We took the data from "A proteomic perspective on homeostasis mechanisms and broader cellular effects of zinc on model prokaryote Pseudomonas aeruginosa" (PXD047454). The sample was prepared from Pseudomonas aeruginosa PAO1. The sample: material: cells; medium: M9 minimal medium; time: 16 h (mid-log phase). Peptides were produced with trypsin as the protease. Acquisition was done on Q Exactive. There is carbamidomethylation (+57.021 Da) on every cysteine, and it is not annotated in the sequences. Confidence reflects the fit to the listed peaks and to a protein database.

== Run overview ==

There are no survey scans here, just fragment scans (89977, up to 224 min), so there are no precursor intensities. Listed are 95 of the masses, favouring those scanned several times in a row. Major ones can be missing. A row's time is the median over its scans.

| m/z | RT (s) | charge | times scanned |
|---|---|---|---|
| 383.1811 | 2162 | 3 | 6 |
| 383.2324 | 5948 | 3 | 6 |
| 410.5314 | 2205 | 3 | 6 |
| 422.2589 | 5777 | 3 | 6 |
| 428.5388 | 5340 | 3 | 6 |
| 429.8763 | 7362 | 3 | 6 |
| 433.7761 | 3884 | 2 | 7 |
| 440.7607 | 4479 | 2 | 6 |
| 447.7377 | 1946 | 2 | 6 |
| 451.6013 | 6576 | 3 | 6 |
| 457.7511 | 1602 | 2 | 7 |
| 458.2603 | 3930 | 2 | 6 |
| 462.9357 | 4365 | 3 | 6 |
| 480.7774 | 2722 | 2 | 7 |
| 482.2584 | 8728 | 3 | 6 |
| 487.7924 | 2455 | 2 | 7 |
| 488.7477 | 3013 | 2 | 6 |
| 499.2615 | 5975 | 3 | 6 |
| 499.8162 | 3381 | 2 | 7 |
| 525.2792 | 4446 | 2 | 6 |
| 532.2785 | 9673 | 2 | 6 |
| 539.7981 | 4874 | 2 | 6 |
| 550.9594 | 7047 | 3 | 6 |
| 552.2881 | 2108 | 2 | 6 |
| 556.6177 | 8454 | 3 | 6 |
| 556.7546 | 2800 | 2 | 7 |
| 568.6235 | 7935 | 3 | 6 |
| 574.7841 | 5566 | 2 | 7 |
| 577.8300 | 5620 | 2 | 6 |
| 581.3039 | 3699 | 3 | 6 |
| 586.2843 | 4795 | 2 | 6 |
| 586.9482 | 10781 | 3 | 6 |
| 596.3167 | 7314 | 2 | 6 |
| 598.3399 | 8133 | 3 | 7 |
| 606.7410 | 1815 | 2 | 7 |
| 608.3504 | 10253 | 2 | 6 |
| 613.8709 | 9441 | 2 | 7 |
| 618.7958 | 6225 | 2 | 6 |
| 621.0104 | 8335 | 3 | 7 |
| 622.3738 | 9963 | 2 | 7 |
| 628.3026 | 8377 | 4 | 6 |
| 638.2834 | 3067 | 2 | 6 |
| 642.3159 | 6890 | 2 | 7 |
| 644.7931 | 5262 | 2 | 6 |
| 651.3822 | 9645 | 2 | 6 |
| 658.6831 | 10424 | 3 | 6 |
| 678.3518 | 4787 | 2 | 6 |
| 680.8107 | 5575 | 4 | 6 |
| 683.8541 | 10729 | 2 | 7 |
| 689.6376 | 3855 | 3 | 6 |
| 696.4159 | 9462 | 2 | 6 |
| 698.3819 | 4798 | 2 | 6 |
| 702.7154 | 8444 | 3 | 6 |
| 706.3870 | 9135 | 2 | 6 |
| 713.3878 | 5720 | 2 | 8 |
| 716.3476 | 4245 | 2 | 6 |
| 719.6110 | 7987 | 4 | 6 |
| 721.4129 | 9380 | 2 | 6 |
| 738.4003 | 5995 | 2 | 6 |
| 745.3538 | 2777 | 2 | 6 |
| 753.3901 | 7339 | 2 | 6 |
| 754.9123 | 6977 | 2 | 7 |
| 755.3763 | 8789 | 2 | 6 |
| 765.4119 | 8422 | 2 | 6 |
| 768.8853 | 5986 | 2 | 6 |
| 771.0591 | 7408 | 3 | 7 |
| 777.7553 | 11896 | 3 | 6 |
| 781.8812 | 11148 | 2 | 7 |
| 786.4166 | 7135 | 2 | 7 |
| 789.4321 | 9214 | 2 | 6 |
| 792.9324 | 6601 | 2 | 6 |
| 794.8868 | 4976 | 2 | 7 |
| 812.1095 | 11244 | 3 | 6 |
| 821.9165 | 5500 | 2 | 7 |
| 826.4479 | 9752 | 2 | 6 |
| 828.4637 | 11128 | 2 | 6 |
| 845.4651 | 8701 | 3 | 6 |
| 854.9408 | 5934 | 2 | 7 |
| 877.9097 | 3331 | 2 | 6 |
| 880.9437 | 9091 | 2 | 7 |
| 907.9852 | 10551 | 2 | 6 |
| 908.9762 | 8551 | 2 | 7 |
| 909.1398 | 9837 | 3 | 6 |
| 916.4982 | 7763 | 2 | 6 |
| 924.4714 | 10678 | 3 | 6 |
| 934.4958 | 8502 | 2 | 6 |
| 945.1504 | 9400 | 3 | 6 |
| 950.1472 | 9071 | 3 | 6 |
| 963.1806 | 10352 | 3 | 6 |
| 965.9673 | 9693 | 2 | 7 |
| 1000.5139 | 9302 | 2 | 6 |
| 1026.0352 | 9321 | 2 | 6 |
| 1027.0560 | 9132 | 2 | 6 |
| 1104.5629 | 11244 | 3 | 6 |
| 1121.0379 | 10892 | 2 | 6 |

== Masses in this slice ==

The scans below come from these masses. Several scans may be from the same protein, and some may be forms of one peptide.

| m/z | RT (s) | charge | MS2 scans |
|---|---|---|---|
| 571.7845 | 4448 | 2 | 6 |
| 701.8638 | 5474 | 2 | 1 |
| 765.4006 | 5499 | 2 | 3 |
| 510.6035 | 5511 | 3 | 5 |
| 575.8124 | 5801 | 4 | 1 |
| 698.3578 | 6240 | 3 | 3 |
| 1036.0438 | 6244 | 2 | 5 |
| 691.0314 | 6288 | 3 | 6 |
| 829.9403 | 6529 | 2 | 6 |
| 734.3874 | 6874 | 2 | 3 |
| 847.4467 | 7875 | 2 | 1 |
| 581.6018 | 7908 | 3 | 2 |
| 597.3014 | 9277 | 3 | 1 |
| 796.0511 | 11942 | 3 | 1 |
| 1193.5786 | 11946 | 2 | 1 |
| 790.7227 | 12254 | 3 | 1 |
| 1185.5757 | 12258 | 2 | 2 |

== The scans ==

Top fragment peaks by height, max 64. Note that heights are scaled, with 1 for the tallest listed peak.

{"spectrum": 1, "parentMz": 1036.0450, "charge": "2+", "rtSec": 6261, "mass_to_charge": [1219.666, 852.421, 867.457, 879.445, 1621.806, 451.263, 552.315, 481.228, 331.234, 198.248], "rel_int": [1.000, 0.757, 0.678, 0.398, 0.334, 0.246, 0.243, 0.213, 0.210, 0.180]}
Leading candidate: TVIHTDNAPAAIGTYSQAIK
P(correct): 0.90
What each peak is: 331.234 = y3, 451.263 = b4, 552.315 = b5, 852.421 = b8, 867.457 = y8, 879.445 = y17++, 1219.666 = y12

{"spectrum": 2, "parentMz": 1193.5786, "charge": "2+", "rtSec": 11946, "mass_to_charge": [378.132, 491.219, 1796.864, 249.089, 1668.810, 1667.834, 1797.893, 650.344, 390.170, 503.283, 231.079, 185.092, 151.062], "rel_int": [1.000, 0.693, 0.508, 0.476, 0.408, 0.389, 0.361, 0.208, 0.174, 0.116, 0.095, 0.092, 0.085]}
Leading candidate: TM(+15.99)ELVEGFEEQTVQVFENLK
P(correct): 0.90
What each peak is: 185.092 = b2-CH4SO, 231.079 = b2-H2O, 249.089 = b2, 378.132 = b3, 390.170 = internal M(+15.99)EL, 491.219 = b4, 503.283 = y4, 650.344 = y5, 1667.834 = y14, 1796.864 = y15

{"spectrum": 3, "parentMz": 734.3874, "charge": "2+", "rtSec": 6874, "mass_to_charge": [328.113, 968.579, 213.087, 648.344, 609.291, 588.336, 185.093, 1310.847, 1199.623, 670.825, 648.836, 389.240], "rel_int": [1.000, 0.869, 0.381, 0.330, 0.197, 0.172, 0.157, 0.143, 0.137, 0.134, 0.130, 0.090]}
Leading candidate: TAPDDPALVQAIEK
P(correct): 0.90
What each peak is: 328.113 = internal PDD, 389.240 = y3, 588.336 = y5, 609.291 = internal PDDPAL, 648.344 = y12++, 968.579 = y9

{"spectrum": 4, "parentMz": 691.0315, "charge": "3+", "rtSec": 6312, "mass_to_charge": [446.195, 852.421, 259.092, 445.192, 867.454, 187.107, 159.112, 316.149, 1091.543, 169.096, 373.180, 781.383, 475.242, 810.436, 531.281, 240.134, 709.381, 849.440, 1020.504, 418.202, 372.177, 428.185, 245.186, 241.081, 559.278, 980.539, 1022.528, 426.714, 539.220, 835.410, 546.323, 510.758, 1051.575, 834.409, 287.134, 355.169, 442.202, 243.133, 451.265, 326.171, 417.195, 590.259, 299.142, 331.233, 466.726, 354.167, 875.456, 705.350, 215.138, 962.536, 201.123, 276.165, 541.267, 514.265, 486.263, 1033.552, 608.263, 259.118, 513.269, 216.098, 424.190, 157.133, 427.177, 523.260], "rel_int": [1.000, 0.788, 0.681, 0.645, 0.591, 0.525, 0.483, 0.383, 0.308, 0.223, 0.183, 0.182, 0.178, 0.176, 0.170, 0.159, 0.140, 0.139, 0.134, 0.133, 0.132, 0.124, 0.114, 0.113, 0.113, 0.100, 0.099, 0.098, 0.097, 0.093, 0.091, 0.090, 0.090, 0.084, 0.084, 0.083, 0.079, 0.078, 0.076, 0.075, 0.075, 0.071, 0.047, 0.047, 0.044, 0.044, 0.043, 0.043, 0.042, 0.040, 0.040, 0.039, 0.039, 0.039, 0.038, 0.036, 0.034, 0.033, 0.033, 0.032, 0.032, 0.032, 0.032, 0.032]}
Same neutral mass as scan 1, in a different charge state. The peaks in common include scan 1's b4, b8, y3 and y8.
Leading candidate: TVIHTDNAPAAIGTYSQAIK
P(correct): 0.99
What each peak is: 201.123 = b2, 240.134 = internal APA, 287.134 = internal SQA, 331.233 = y3, 418.202 = b8-NH3++, 426.714 = b8++, 451.265 = b4, 466.726 = b9-NH3++, 475.242 = b9++, 510.758 = b10++, 546.323 = y5, 709.381 = y6, 781.383 = b7, 810.436 = y7, 834.409 = b8-H2O, 849.440 = y8-H2O, 852.421 = b8, 867.454 = y8, 962.536 = y9-H2O, 980.539 = y9, 1020.504 = b10, 1051.575 = y10, 1091.543 = b11

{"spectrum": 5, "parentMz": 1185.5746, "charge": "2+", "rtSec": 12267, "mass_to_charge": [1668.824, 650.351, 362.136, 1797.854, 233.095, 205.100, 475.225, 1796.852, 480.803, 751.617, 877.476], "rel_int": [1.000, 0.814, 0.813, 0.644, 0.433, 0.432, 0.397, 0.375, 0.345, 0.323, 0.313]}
Leading candidate: TMELVEGFEEQTVQVFENLK
P(correct): 0.90
What each peak is: 205.100 = a2, 233.095 = b2, 362.136 = b3, 475.225 = b4, 650.351 = y5, 877.476 = y7, 1796.852 = y15, 1797.854 = y15 iso1

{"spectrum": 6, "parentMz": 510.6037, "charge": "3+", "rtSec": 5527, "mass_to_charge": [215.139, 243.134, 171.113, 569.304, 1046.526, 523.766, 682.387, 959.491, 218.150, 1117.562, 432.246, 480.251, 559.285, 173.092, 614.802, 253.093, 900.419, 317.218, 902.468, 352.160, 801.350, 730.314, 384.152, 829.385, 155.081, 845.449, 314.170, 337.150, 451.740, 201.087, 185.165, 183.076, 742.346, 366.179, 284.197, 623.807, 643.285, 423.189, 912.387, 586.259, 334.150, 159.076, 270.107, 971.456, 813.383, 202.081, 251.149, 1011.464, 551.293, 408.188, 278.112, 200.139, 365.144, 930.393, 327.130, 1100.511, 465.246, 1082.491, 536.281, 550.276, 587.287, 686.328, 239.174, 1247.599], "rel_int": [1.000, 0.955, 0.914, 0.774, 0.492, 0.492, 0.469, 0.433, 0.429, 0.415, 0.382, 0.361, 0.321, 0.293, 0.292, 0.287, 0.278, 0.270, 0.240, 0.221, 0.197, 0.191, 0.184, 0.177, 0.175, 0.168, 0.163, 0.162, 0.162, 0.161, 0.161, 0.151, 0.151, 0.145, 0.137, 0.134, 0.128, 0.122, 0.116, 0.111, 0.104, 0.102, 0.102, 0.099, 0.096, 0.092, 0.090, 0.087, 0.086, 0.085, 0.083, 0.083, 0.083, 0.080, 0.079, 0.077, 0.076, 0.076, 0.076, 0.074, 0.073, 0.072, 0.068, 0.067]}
Leading candidate: AVIEASGGYLHDVAK
P(correct): 0.99
What each peak is: 159.076 = internal AS, 171.113 = b2, 173.092 = internal EA-CO, 183.076 = internal EA-H2O, 200.139 = y2-H2O, 201.087 = internal EA, 202.081 = internal SGG, 215.139 = internal IE-CO, 218.150 = y2, 243.134 = internal IE, 251.149 = internal LH, 253.093 = internal HD, 278.112 = internal GGY, 284.197 = b3, 314.170 = internal IEA, 317.218 = y3, 352.160 = internal HDV, 365.144 = internal SGGY, 366.179 = internal LHD, 432.246 = y4, 451.740 = y8++, 465.246 = internal LHDV, 480.251 = y9++, 523.766 = y10++, 550.276 = y11-H2O++, 551.293 = y5-H2O, 559.285 = y11++, 569.304 = y5, 614.802 = y12-H2O++, 623.807 = y12++, 682.387 = y6, 845.449 = y7, 902.468 = y8, 959.491 = y9, 1046.526 = y10, 1117.562 = y11

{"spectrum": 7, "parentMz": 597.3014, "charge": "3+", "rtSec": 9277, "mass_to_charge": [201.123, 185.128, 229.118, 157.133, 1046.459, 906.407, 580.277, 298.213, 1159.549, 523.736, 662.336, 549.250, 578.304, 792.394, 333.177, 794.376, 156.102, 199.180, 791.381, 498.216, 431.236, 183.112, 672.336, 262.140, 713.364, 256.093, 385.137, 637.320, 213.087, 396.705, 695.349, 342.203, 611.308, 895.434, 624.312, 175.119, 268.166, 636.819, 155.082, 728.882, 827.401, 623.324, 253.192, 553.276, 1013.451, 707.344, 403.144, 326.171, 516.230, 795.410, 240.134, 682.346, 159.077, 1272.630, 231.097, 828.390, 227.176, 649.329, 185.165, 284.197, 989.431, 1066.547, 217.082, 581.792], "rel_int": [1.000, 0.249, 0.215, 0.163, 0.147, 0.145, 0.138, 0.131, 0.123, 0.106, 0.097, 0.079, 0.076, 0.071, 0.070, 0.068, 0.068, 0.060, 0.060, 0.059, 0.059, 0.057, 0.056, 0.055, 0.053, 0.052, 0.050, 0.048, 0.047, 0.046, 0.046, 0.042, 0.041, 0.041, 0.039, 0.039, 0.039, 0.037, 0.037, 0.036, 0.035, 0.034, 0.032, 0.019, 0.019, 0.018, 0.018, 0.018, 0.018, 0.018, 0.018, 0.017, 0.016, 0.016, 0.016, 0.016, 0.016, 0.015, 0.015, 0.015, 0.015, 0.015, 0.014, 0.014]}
Leading candidate: no confident match

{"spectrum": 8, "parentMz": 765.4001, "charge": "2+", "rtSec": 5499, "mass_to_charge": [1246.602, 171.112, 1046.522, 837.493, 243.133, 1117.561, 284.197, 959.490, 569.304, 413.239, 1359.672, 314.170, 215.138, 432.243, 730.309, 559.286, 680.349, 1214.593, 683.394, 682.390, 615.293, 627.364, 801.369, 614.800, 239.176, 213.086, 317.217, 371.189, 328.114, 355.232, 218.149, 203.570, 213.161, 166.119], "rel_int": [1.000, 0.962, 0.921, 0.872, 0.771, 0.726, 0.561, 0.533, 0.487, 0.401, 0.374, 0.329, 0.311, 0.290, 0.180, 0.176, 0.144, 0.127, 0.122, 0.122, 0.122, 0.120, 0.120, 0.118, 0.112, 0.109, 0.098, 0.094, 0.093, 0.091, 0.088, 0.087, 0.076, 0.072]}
Same neutral mass as scan 6, in a different charge state and at about the same time. Shared peaks include that scan's y3, y4, y5, y6, y9, y10, y11 and y11++.
Leading candidate: AVIEASGGYLHDVAK
P(correct): 0.99
What each peak is: 171.112 = b2, 213.161 = internal VI, 215.138 = internal IE-CO, 218.149 = y2, 243.133 = internal IE, 284.197 = b3, 314.170 = internal IEA, 317.217 = y3, 413.239 = b4, 432.243 = y4, 559.286 = y11++, 569.304 = y5, 614.800 = y12-H2O++, 615.293 = y12-NH3++, 680.349 = y13++, 682.390 = y6, 959.490 = y9, 1046.522 = y10, 1117.561 = y11, 1246.602 = y12, 1359.672 = y13

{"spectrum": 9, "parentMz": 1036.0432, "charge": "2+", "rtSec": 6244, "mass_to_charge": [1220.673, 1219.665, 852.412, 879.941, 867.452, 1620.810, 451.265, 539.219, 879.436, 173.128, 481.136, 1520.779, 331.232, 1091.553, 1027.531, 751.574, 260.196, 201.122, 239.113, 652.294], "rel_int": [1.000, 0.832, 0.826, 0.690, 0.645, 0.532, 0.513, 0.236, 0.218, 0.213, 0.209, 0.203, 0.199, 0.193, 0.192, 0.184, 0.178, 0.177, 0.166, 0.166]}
The same neutral mass as scan 4, in a different charge state. The peaks in common include scan 4's b2, b4, b8, b11, y3 and y8.
Leading candidate: TVIHTDNAPAAIGTYSQAIK
P(correct): 0.90
What each peak is: 173.128 = a2, 201.122 = b2, 239.113 = internal HT, 260.196 = y2, 331.232 = y3, 451.265 = b4, 852.412 = b8, 867.452 = y8, 879.436 = y17++, 1027.531 = p-NH3++, 1091.553 = b11, 1219.665 = y12, 1220.673 = y12 iso1, 1620.810 = y16

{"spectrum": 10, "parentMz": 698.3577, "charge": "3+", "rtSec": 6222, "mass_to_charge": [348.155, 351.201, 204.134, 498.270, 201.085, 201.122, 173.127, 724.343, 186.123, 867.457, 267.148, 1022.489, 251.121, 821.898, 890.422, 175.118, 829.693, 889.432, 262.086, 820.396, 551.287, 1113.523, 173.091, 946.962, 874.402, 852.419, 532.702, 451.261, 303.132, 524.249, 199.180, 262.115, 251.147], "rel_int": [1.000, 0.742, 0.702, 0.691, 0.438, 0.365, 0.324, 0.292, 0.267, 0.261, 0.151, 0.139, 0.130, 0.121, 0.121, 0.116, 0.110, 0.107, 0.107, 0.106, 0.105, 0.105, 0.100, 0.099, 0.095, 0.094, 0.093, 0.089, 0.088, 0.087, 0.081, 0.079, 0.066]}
Leading candidate: TVIHTDNAPAAIGTYSQAIK plus a sodium ion in place of a proton (+21.982 Da), site not determined
P(correct): 0.40
What each peak is: 173.127 = a2, 201.122 = b2, 451.261 = b4, 821.898 = y16++, 867.457 = y8, 874.402 = b8, 890.422 = y17++, 946.962 = y18++, 1113.523 = b11

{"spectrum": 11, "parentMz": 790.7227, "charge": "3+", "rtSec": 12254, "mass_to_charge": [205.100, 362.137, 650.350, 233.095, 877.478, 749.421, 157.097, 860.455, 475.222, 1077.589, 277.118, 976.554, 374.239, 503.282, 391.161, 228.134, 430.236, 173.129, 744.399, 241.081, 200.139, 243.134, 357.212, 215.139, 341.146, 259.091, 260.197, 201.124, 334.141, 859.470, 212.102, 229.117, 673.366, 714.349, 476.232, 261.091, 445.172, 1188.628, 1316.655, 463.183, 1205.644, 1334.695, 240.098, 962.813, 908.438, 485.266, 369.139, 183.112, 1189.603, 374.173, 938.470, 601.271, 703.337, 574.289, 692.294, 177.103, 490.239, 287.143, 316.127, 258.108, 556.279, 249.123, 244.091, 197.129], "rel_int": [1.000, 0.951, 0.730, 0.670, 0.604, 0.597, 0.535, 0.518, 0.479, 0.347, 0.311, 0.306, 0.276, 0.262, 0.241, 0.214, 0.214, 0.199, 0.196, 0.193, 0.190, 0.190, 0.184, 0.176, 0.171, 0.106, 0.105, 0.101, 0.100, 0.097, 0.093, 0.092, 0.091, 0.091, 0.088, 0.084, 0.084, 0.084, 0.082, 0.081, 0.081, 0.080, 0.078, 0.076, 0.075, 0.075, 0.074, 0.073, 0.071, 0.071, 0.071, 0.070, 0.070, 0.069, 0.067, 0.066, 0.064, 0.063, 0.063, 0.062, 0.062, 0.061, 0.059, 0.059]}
Same neutral mass as scan 5, at another charge and at about the same time. The peaks in common include scan 5's b2, b3, b4, y5 and y7.
Leading candidate: TMELVEGFEEQTVQVFENLK
P(correct): 0.99
What each peak is: 173.129 = internal TV-CO, 183.112 = internal TV-H2O, 200.139 = internal VQ-CO, 201.124 = internal TV, 205.100 = a2, 215.139 = internal EL-CO, 228.134 = internal VQ, 229.117 = internal VE, 233.095 = b2, 240.098 = internal EQ-H2O, 241.081 = internal EE-H2O, 243.134 = internal EL, 244.091 = internal EN, 249.123 = internal FE-CO, 258.108 = internal EQ, 259.091 = internal EE, 260.197 = y2, 261.091 = internal ME, 277.118 = internal FE, 334.141 = a3, 357.212 = y3-NH3, 362.137 = b3, 374.173 = internal MEL, 374.239 = y3, 391.161 = internal FEN, 430.236 = y7-H2O++, 463.183 = internal EGFE, 475.222 = b4, 485.266 = y4-H2O, 503.282 = y4, 556.279 = b5-H2O, 574.289 = b5, 650.350 = y5, 703.337 = b6, 749.421 = y6, 859.470 = y7-H2O, 860.455 = y7-NH3, 877.478 = y7, 976.554 = y8, 1077.589 = y9, 1188.628 = y10-NH3, 1205.644 = y10, 1334.695 = y11

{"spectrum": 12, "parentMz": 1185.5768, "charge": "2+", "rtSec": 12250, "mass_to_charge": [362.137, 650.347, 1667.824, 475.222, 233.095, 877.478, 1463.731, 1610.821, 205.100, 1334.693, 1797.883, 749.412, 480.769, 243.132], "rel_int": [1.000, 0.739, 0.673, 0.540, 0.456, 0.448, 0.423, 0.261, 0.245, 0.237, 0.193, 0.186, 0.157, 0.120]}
Same precursor as scan 5 and at about the same time. Recurring here: that scan's b2, b3, b4, y5 and y7.
Leading candidate: TMELVEGFEEQTVQVFENLK
P(correct): 0.99
What each peak is: 205.100 = a2, 233.095 = b2, 243.132 = internal EL, 362.137 = b3, 475.222 = b4, 650.347 = y5, 749.412 = y6, 877.478 = y7, 1334.693 = y11, 1463.731 = y12, 1610.821 = y13, 1667.824 = y14

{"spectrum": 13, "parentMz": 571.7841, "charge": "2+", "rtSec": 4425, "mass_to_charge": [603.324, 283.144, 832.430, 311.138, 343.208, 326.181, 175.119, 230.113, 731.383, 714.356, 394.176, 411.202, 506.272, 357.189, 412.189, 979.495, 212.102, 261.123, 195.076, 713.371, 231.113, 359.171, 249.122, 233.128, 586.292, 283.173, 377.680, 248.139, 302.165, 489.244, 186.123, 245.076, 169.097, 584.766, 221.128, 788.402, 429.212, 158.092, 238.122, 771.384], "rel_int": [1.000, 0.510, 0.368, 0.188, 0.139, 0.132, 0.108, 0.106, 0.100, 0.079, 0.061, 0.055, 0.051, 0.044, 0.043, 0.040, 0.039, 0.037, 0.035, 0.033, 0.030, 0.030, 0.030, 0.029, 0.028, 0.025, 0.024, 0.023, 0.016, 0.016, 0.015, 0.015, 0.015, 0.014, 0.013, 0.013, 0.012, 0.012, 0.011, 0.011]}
Leading candidate: YFTQPYPAR
P(correct): 0.99
What each peak is: 158.092 = y1-NH3, 169.097 = internal PA, 175.119 = y1, 212.102 = internal TQ-H2O, 221.128 = internal FT-CO, 230.113 = internal TQ, 231.113 = internal FT-H2O, 233.128 = internal PY-CO, 249.122 = internal FT, 261.123 = internal PY, 283.144 = a2, 302.165 = y5++, 311.138 = b2, 326.181 = y3-NH3, 343.208 = y3, 394.176 = b3-H2O, 412.189 = b3, 429.212 = internal PYPA, 489.244 = y4-NH3, 506.272 = y4, 586.292 = y5-NH3, 603.324 = y5, 714.356 = y6-NH3, 731.383 = y6, 832.430 = y7, 979.495 = y8

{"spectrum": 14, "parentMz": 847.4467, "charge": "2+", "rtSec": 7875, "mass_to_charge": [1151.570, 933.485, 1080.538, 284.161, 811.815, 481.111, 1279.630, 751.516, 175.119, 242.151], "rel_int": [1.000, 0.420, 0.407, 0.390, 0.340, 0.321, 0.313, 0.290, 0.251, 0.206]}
Leading candidate: ISTIQAFNNSVSGISR
P(correct): 0.90
What each peak is: 175.119 = y1, 242.151 = internal IQ, 284.161 = b3-H2O, 933.485 = y9, 1080.538 = y10, 1151.570 = y11, 1279.630 = y12

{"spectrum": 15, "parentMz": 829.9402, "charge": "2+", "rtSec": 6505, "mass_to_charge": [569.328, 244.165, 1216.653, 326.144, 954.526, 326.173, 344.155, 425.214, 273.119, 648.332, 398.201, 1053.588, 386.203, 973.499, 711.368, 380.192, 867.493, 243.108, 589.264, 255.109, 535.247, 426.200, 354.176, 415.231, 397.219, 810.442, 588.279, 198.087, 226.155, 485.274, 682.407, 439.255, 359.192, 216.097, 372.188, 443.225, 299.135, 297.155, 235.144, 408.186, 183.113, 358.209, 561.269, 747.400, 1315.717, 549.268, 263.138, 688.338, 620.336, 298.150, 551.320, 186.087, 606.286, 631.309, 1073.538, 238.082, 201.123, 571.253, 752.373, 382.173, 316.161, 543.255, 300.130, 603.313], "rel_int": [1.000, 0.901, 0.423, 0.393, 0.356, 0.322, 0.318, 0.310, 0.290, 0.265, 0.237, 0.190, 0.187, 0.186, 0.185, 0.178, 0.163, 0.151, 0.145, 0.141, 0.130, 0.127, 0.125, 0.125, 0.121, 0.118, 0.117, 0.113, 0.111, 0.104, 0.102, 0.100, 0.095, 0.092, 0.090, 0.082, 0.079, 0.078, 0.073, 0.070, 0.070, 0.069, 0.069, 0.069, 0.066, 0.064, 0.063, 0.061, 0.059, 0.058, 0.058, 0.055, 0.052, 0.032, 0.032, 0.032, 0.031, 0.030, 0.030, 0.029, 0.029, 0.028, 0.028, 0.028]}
Leading candidate: AGNTVYVSGQIPLDPK
P(correct): 0.99
What each peak is: 183.113 = internal TV-H2O, 186.087 = internal GQ, 198.087 = internal NT-H2O, 201.123 = internal TV, 216.097 = internal NT, 226.155 = y2-H2O, 235.144 = internal VY-CO, 243.108 = b3, 244.165 = y2, 255.109 = internal GNT-H2O, 263.138 = internal VY, 273.119 = internal GNT, 316.161 = a4, 326.144 = b4-H2O, 326.173 = internal PLD, 344.155 = b4, 359.192 = y3, 372.188 = internal GNTV, 386.203 = internal SGQI, 415.231 = a5, 425.214 = b5-H2O, 426.200 = b5-NH3, 439.255 = internal IPLD, 443.225 = b5, 551.320 = y5-H2O, 569.328 = y5, 588.279 = b6-H2O, 589.264 = b6-NH3, 606.286 = b6, 682.407 = y6, 867.493 = y8, 954.526 = y9, 1053.588 = y10, 1216.653 = y11, 1315.717 = y12

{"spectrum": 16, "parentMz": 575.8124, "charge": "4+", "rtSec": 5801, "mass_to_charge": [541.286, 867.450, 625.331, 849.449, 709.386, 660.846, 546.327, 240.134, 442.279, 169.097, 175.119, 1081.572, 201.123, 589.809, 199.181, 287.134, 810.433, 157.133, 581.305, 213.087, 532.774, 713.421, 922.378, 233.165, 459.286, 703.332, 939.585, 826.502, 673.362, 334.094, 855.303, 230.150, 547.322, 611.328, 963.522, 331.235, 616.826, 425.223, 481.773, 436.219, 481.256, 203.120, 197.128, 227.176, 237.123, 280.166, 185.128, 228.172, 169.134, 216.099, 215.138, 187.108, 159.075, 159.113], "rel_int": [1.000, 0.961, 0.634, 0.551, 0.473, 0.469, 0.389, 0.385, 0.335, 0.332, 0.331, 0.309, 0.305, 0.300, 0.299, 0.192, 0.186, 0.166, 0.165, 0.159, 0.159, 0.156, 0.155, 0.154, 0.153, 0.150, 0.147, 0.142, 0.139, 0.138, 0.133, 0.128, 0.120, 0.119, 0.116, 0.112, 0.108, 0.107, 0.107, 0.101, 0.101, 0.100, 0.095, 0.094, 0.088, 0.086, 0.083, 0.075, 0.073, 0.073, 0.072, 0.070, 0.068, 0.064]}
Against scan 1, this peptide measures about 229.15 Da heavier. The peaks in common include that scan's y3 and y8. Moved by the same mass: that scan's b8 to 1081.572 (b10 here).
Leading candidate: TKTVIHTDNAPAAIGTYSQAIK
P(correct): 0.99
What each peak is: 157.133 = internal AI-CO, 159.075 = internal GT, 169.097 = internal AP, 185.128 = internal AI, 201.123 = internal TV, 216.099 = internal SQ, 230.150 = b2, 240.134 = internal APA, 287.134 = internal SQA, 331.235 = y3, 425.223 = y8-H2O++, 459.286 = y4, 481.773 = y9-H2O++, 532.774 = b10-NH3++, 541.286 = b10++, 546.327 = y5, 581.305 = b11-NH3++, 589.809 = b11++, 616.826 = b12-NH3++, 625.331 = b12++, 660.846 = b13++, 709.386 = y6, 810.433 = y7, 849.449 = y8-H2O, 867.450 = y8, 963.522 = y9-NH3, 1081.572 = b10

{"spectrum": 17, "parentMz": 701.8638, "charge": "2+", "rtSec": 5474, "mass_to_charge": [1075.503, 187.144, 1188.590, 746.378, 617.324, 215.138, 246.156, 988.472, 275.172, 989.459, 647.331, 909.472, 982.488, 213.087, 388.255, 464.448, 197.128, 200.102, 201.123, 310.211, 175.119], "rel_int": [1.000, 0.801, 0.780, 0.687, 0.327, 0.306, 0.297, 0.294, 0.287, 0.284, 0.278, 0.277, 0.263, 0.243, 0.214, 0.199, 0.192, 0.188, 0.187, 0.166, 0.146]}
Leading candidate: LTLSNQELEEAR
P(correct): 0.99
What each peak is: 175.119 = y1, 187.144 = a2, 197.128 = b2-H2O, 201.123 = internal LS, 215.138 = b2, 246.156 = y2, 310.211 = b3-H2O, 617.324 = y5, 746.378 = y6, 988.472 = y8, 1075.503 = y9, 1188.590 = y10

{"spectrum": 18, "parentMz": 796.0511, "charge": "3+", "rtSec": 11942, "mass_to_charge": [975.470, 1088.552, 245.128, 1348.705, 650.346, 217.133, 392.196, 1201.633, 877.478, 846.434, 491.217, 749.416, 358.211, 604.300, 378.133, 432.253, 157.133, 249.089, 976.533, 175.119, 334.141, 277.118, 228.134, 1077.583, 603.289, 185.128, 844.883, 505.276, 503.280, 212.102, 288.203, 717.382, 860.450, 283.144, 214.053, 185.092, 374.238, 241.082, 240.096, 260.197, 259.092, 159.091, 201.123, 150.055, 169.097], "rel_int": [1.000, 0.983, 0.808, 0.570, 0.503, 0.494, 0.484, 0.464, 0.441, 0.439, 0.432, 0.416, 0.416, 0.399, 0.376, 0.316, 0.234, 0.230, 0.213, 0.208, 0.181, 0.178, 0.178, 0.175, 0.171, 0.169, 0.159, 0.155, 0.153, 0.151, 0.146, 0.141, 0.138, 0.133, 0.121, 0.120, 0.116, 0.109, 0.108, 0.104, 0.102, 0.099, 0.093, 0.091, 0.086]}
The same neutral mass as scan 2, in a different charge state and at about the same time. Recurring here: that scan's b2, b3, b4, y4 and y5.
Leading candidate: TM(+15.99)ELVEGFEEQTVQVFENLK
P(correct): 0.99
What each peak is: 185.092 = b2-CH4SO, 249.089 = b2, 260.197 = y2, 334.141 = internal EGF, 374.238 = y3, 378.133 = b3, 491.217 = b4, 503.280 = y4, 650.346 = y5, 749.416 = y6, 860.450 = y7-NH3, 877.478 = y7, 976.533 = y8, 1077.583 = y9
Likely co-fragmented peptide: FPFILEEIGDLSGR [z=2] - 175.119 = y1, 245.128 = b2, 392.196 = b3, 432.253 = y4, 505.276 = b4, 604.300 = y6, 717.382 = y7, 975.470 = y9, 1088.552 = y10, 1201.633 = y11, 1348.705 = y12

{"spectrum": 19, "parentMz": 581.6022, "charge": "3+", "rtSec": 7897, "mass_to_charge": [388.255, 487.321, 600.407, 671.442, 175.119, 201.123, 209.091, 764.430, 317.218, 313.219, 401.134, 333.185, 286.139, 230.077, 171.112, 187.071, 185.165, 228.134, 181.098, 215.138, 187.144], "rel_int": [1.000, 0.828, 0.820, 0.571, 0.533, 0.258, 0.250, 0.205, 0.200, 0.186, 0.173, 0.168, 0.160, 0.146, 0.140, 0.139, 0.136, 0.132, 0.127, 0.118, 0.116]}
Leading candidate: not identified

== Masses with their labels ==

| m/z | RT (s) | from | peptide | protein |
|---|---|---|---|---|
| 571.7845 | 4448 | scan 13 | YFTQPYPAR | RidA family protein (Q9HTL9) |
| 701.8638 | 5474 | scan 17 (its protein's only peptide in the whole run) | LTLSNQELEEAR | histidine kinase (Q9I019) (rests on one peptide) |
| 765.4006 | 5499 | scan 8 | AVIEASGGYLHDVAK | RidA family protein (Q9HTL9) |
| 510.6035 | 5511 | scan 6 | AVIEASGGYLHDVAK | RidA family protein (Q9HTL9) |
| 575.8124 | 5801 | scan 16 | TKTVIHTDNAPAAIGTYSQAIK | RidA family protein (Q9HTL9) |
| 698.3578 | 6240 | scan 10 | TVIHTDNAPAAIGTYSQAIK plus a sodium ion in place of a proton (+21.982 Da), site not determined (only a guess) | RidA family protein (Q9HTL9), if the peptide is right |
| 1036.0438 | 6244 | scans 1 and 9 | TVIHTDNAPAAIGTYSQAIK | RidA family protein (Q9HTL9) |
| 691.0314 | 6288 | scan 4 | TVIHTDNAPAAIGTYSQAIK | RidA family protein (Q9HTL9) |
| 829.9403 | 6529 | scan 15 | AGNTVYVSGQIPLDPK | RidA family protein (Q9HTL9) |
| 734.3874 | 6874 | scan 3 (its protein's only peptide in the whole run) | TAPDDPALVQAIEK | Glutathione peroxidase (Q9I5A2) (rests on one peptide) |
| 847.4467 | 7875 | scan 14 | ISTIQAFNNSVSGISR | flgL |
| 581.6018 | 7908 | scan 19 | unknown | - |
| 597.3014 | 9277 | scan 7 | unknown | - |
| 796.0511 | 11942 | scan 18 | TM(+15.99)ELVEGFEEQTVQVFENLK | RidA family protein (Q9HTL9) |
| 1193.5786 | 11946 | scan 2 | TM(+15.99)ELVEGFEEQTVQVFENLK | RidA family protein (Q9HTL9) |
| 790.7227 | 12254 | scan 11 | TMELVEGFEEQTVQVFENLK | RidA family protein (Q9HTL9) |
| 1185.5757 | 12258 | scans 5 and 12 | TMELVEGFEEQTVQVFENLK | RidA family protein (Q9HTL9) |

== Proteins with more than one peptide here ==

- Scans 1, 2, 4, 5, 6, 8, 9, 11, 12, 13, 15, 16 and 18: 6 peptides of RidA family protein (PA5339, Q9HTL9). These scans cover residues 2-74 and 95-103 of its 126 residues. Scan 10 may belong here too.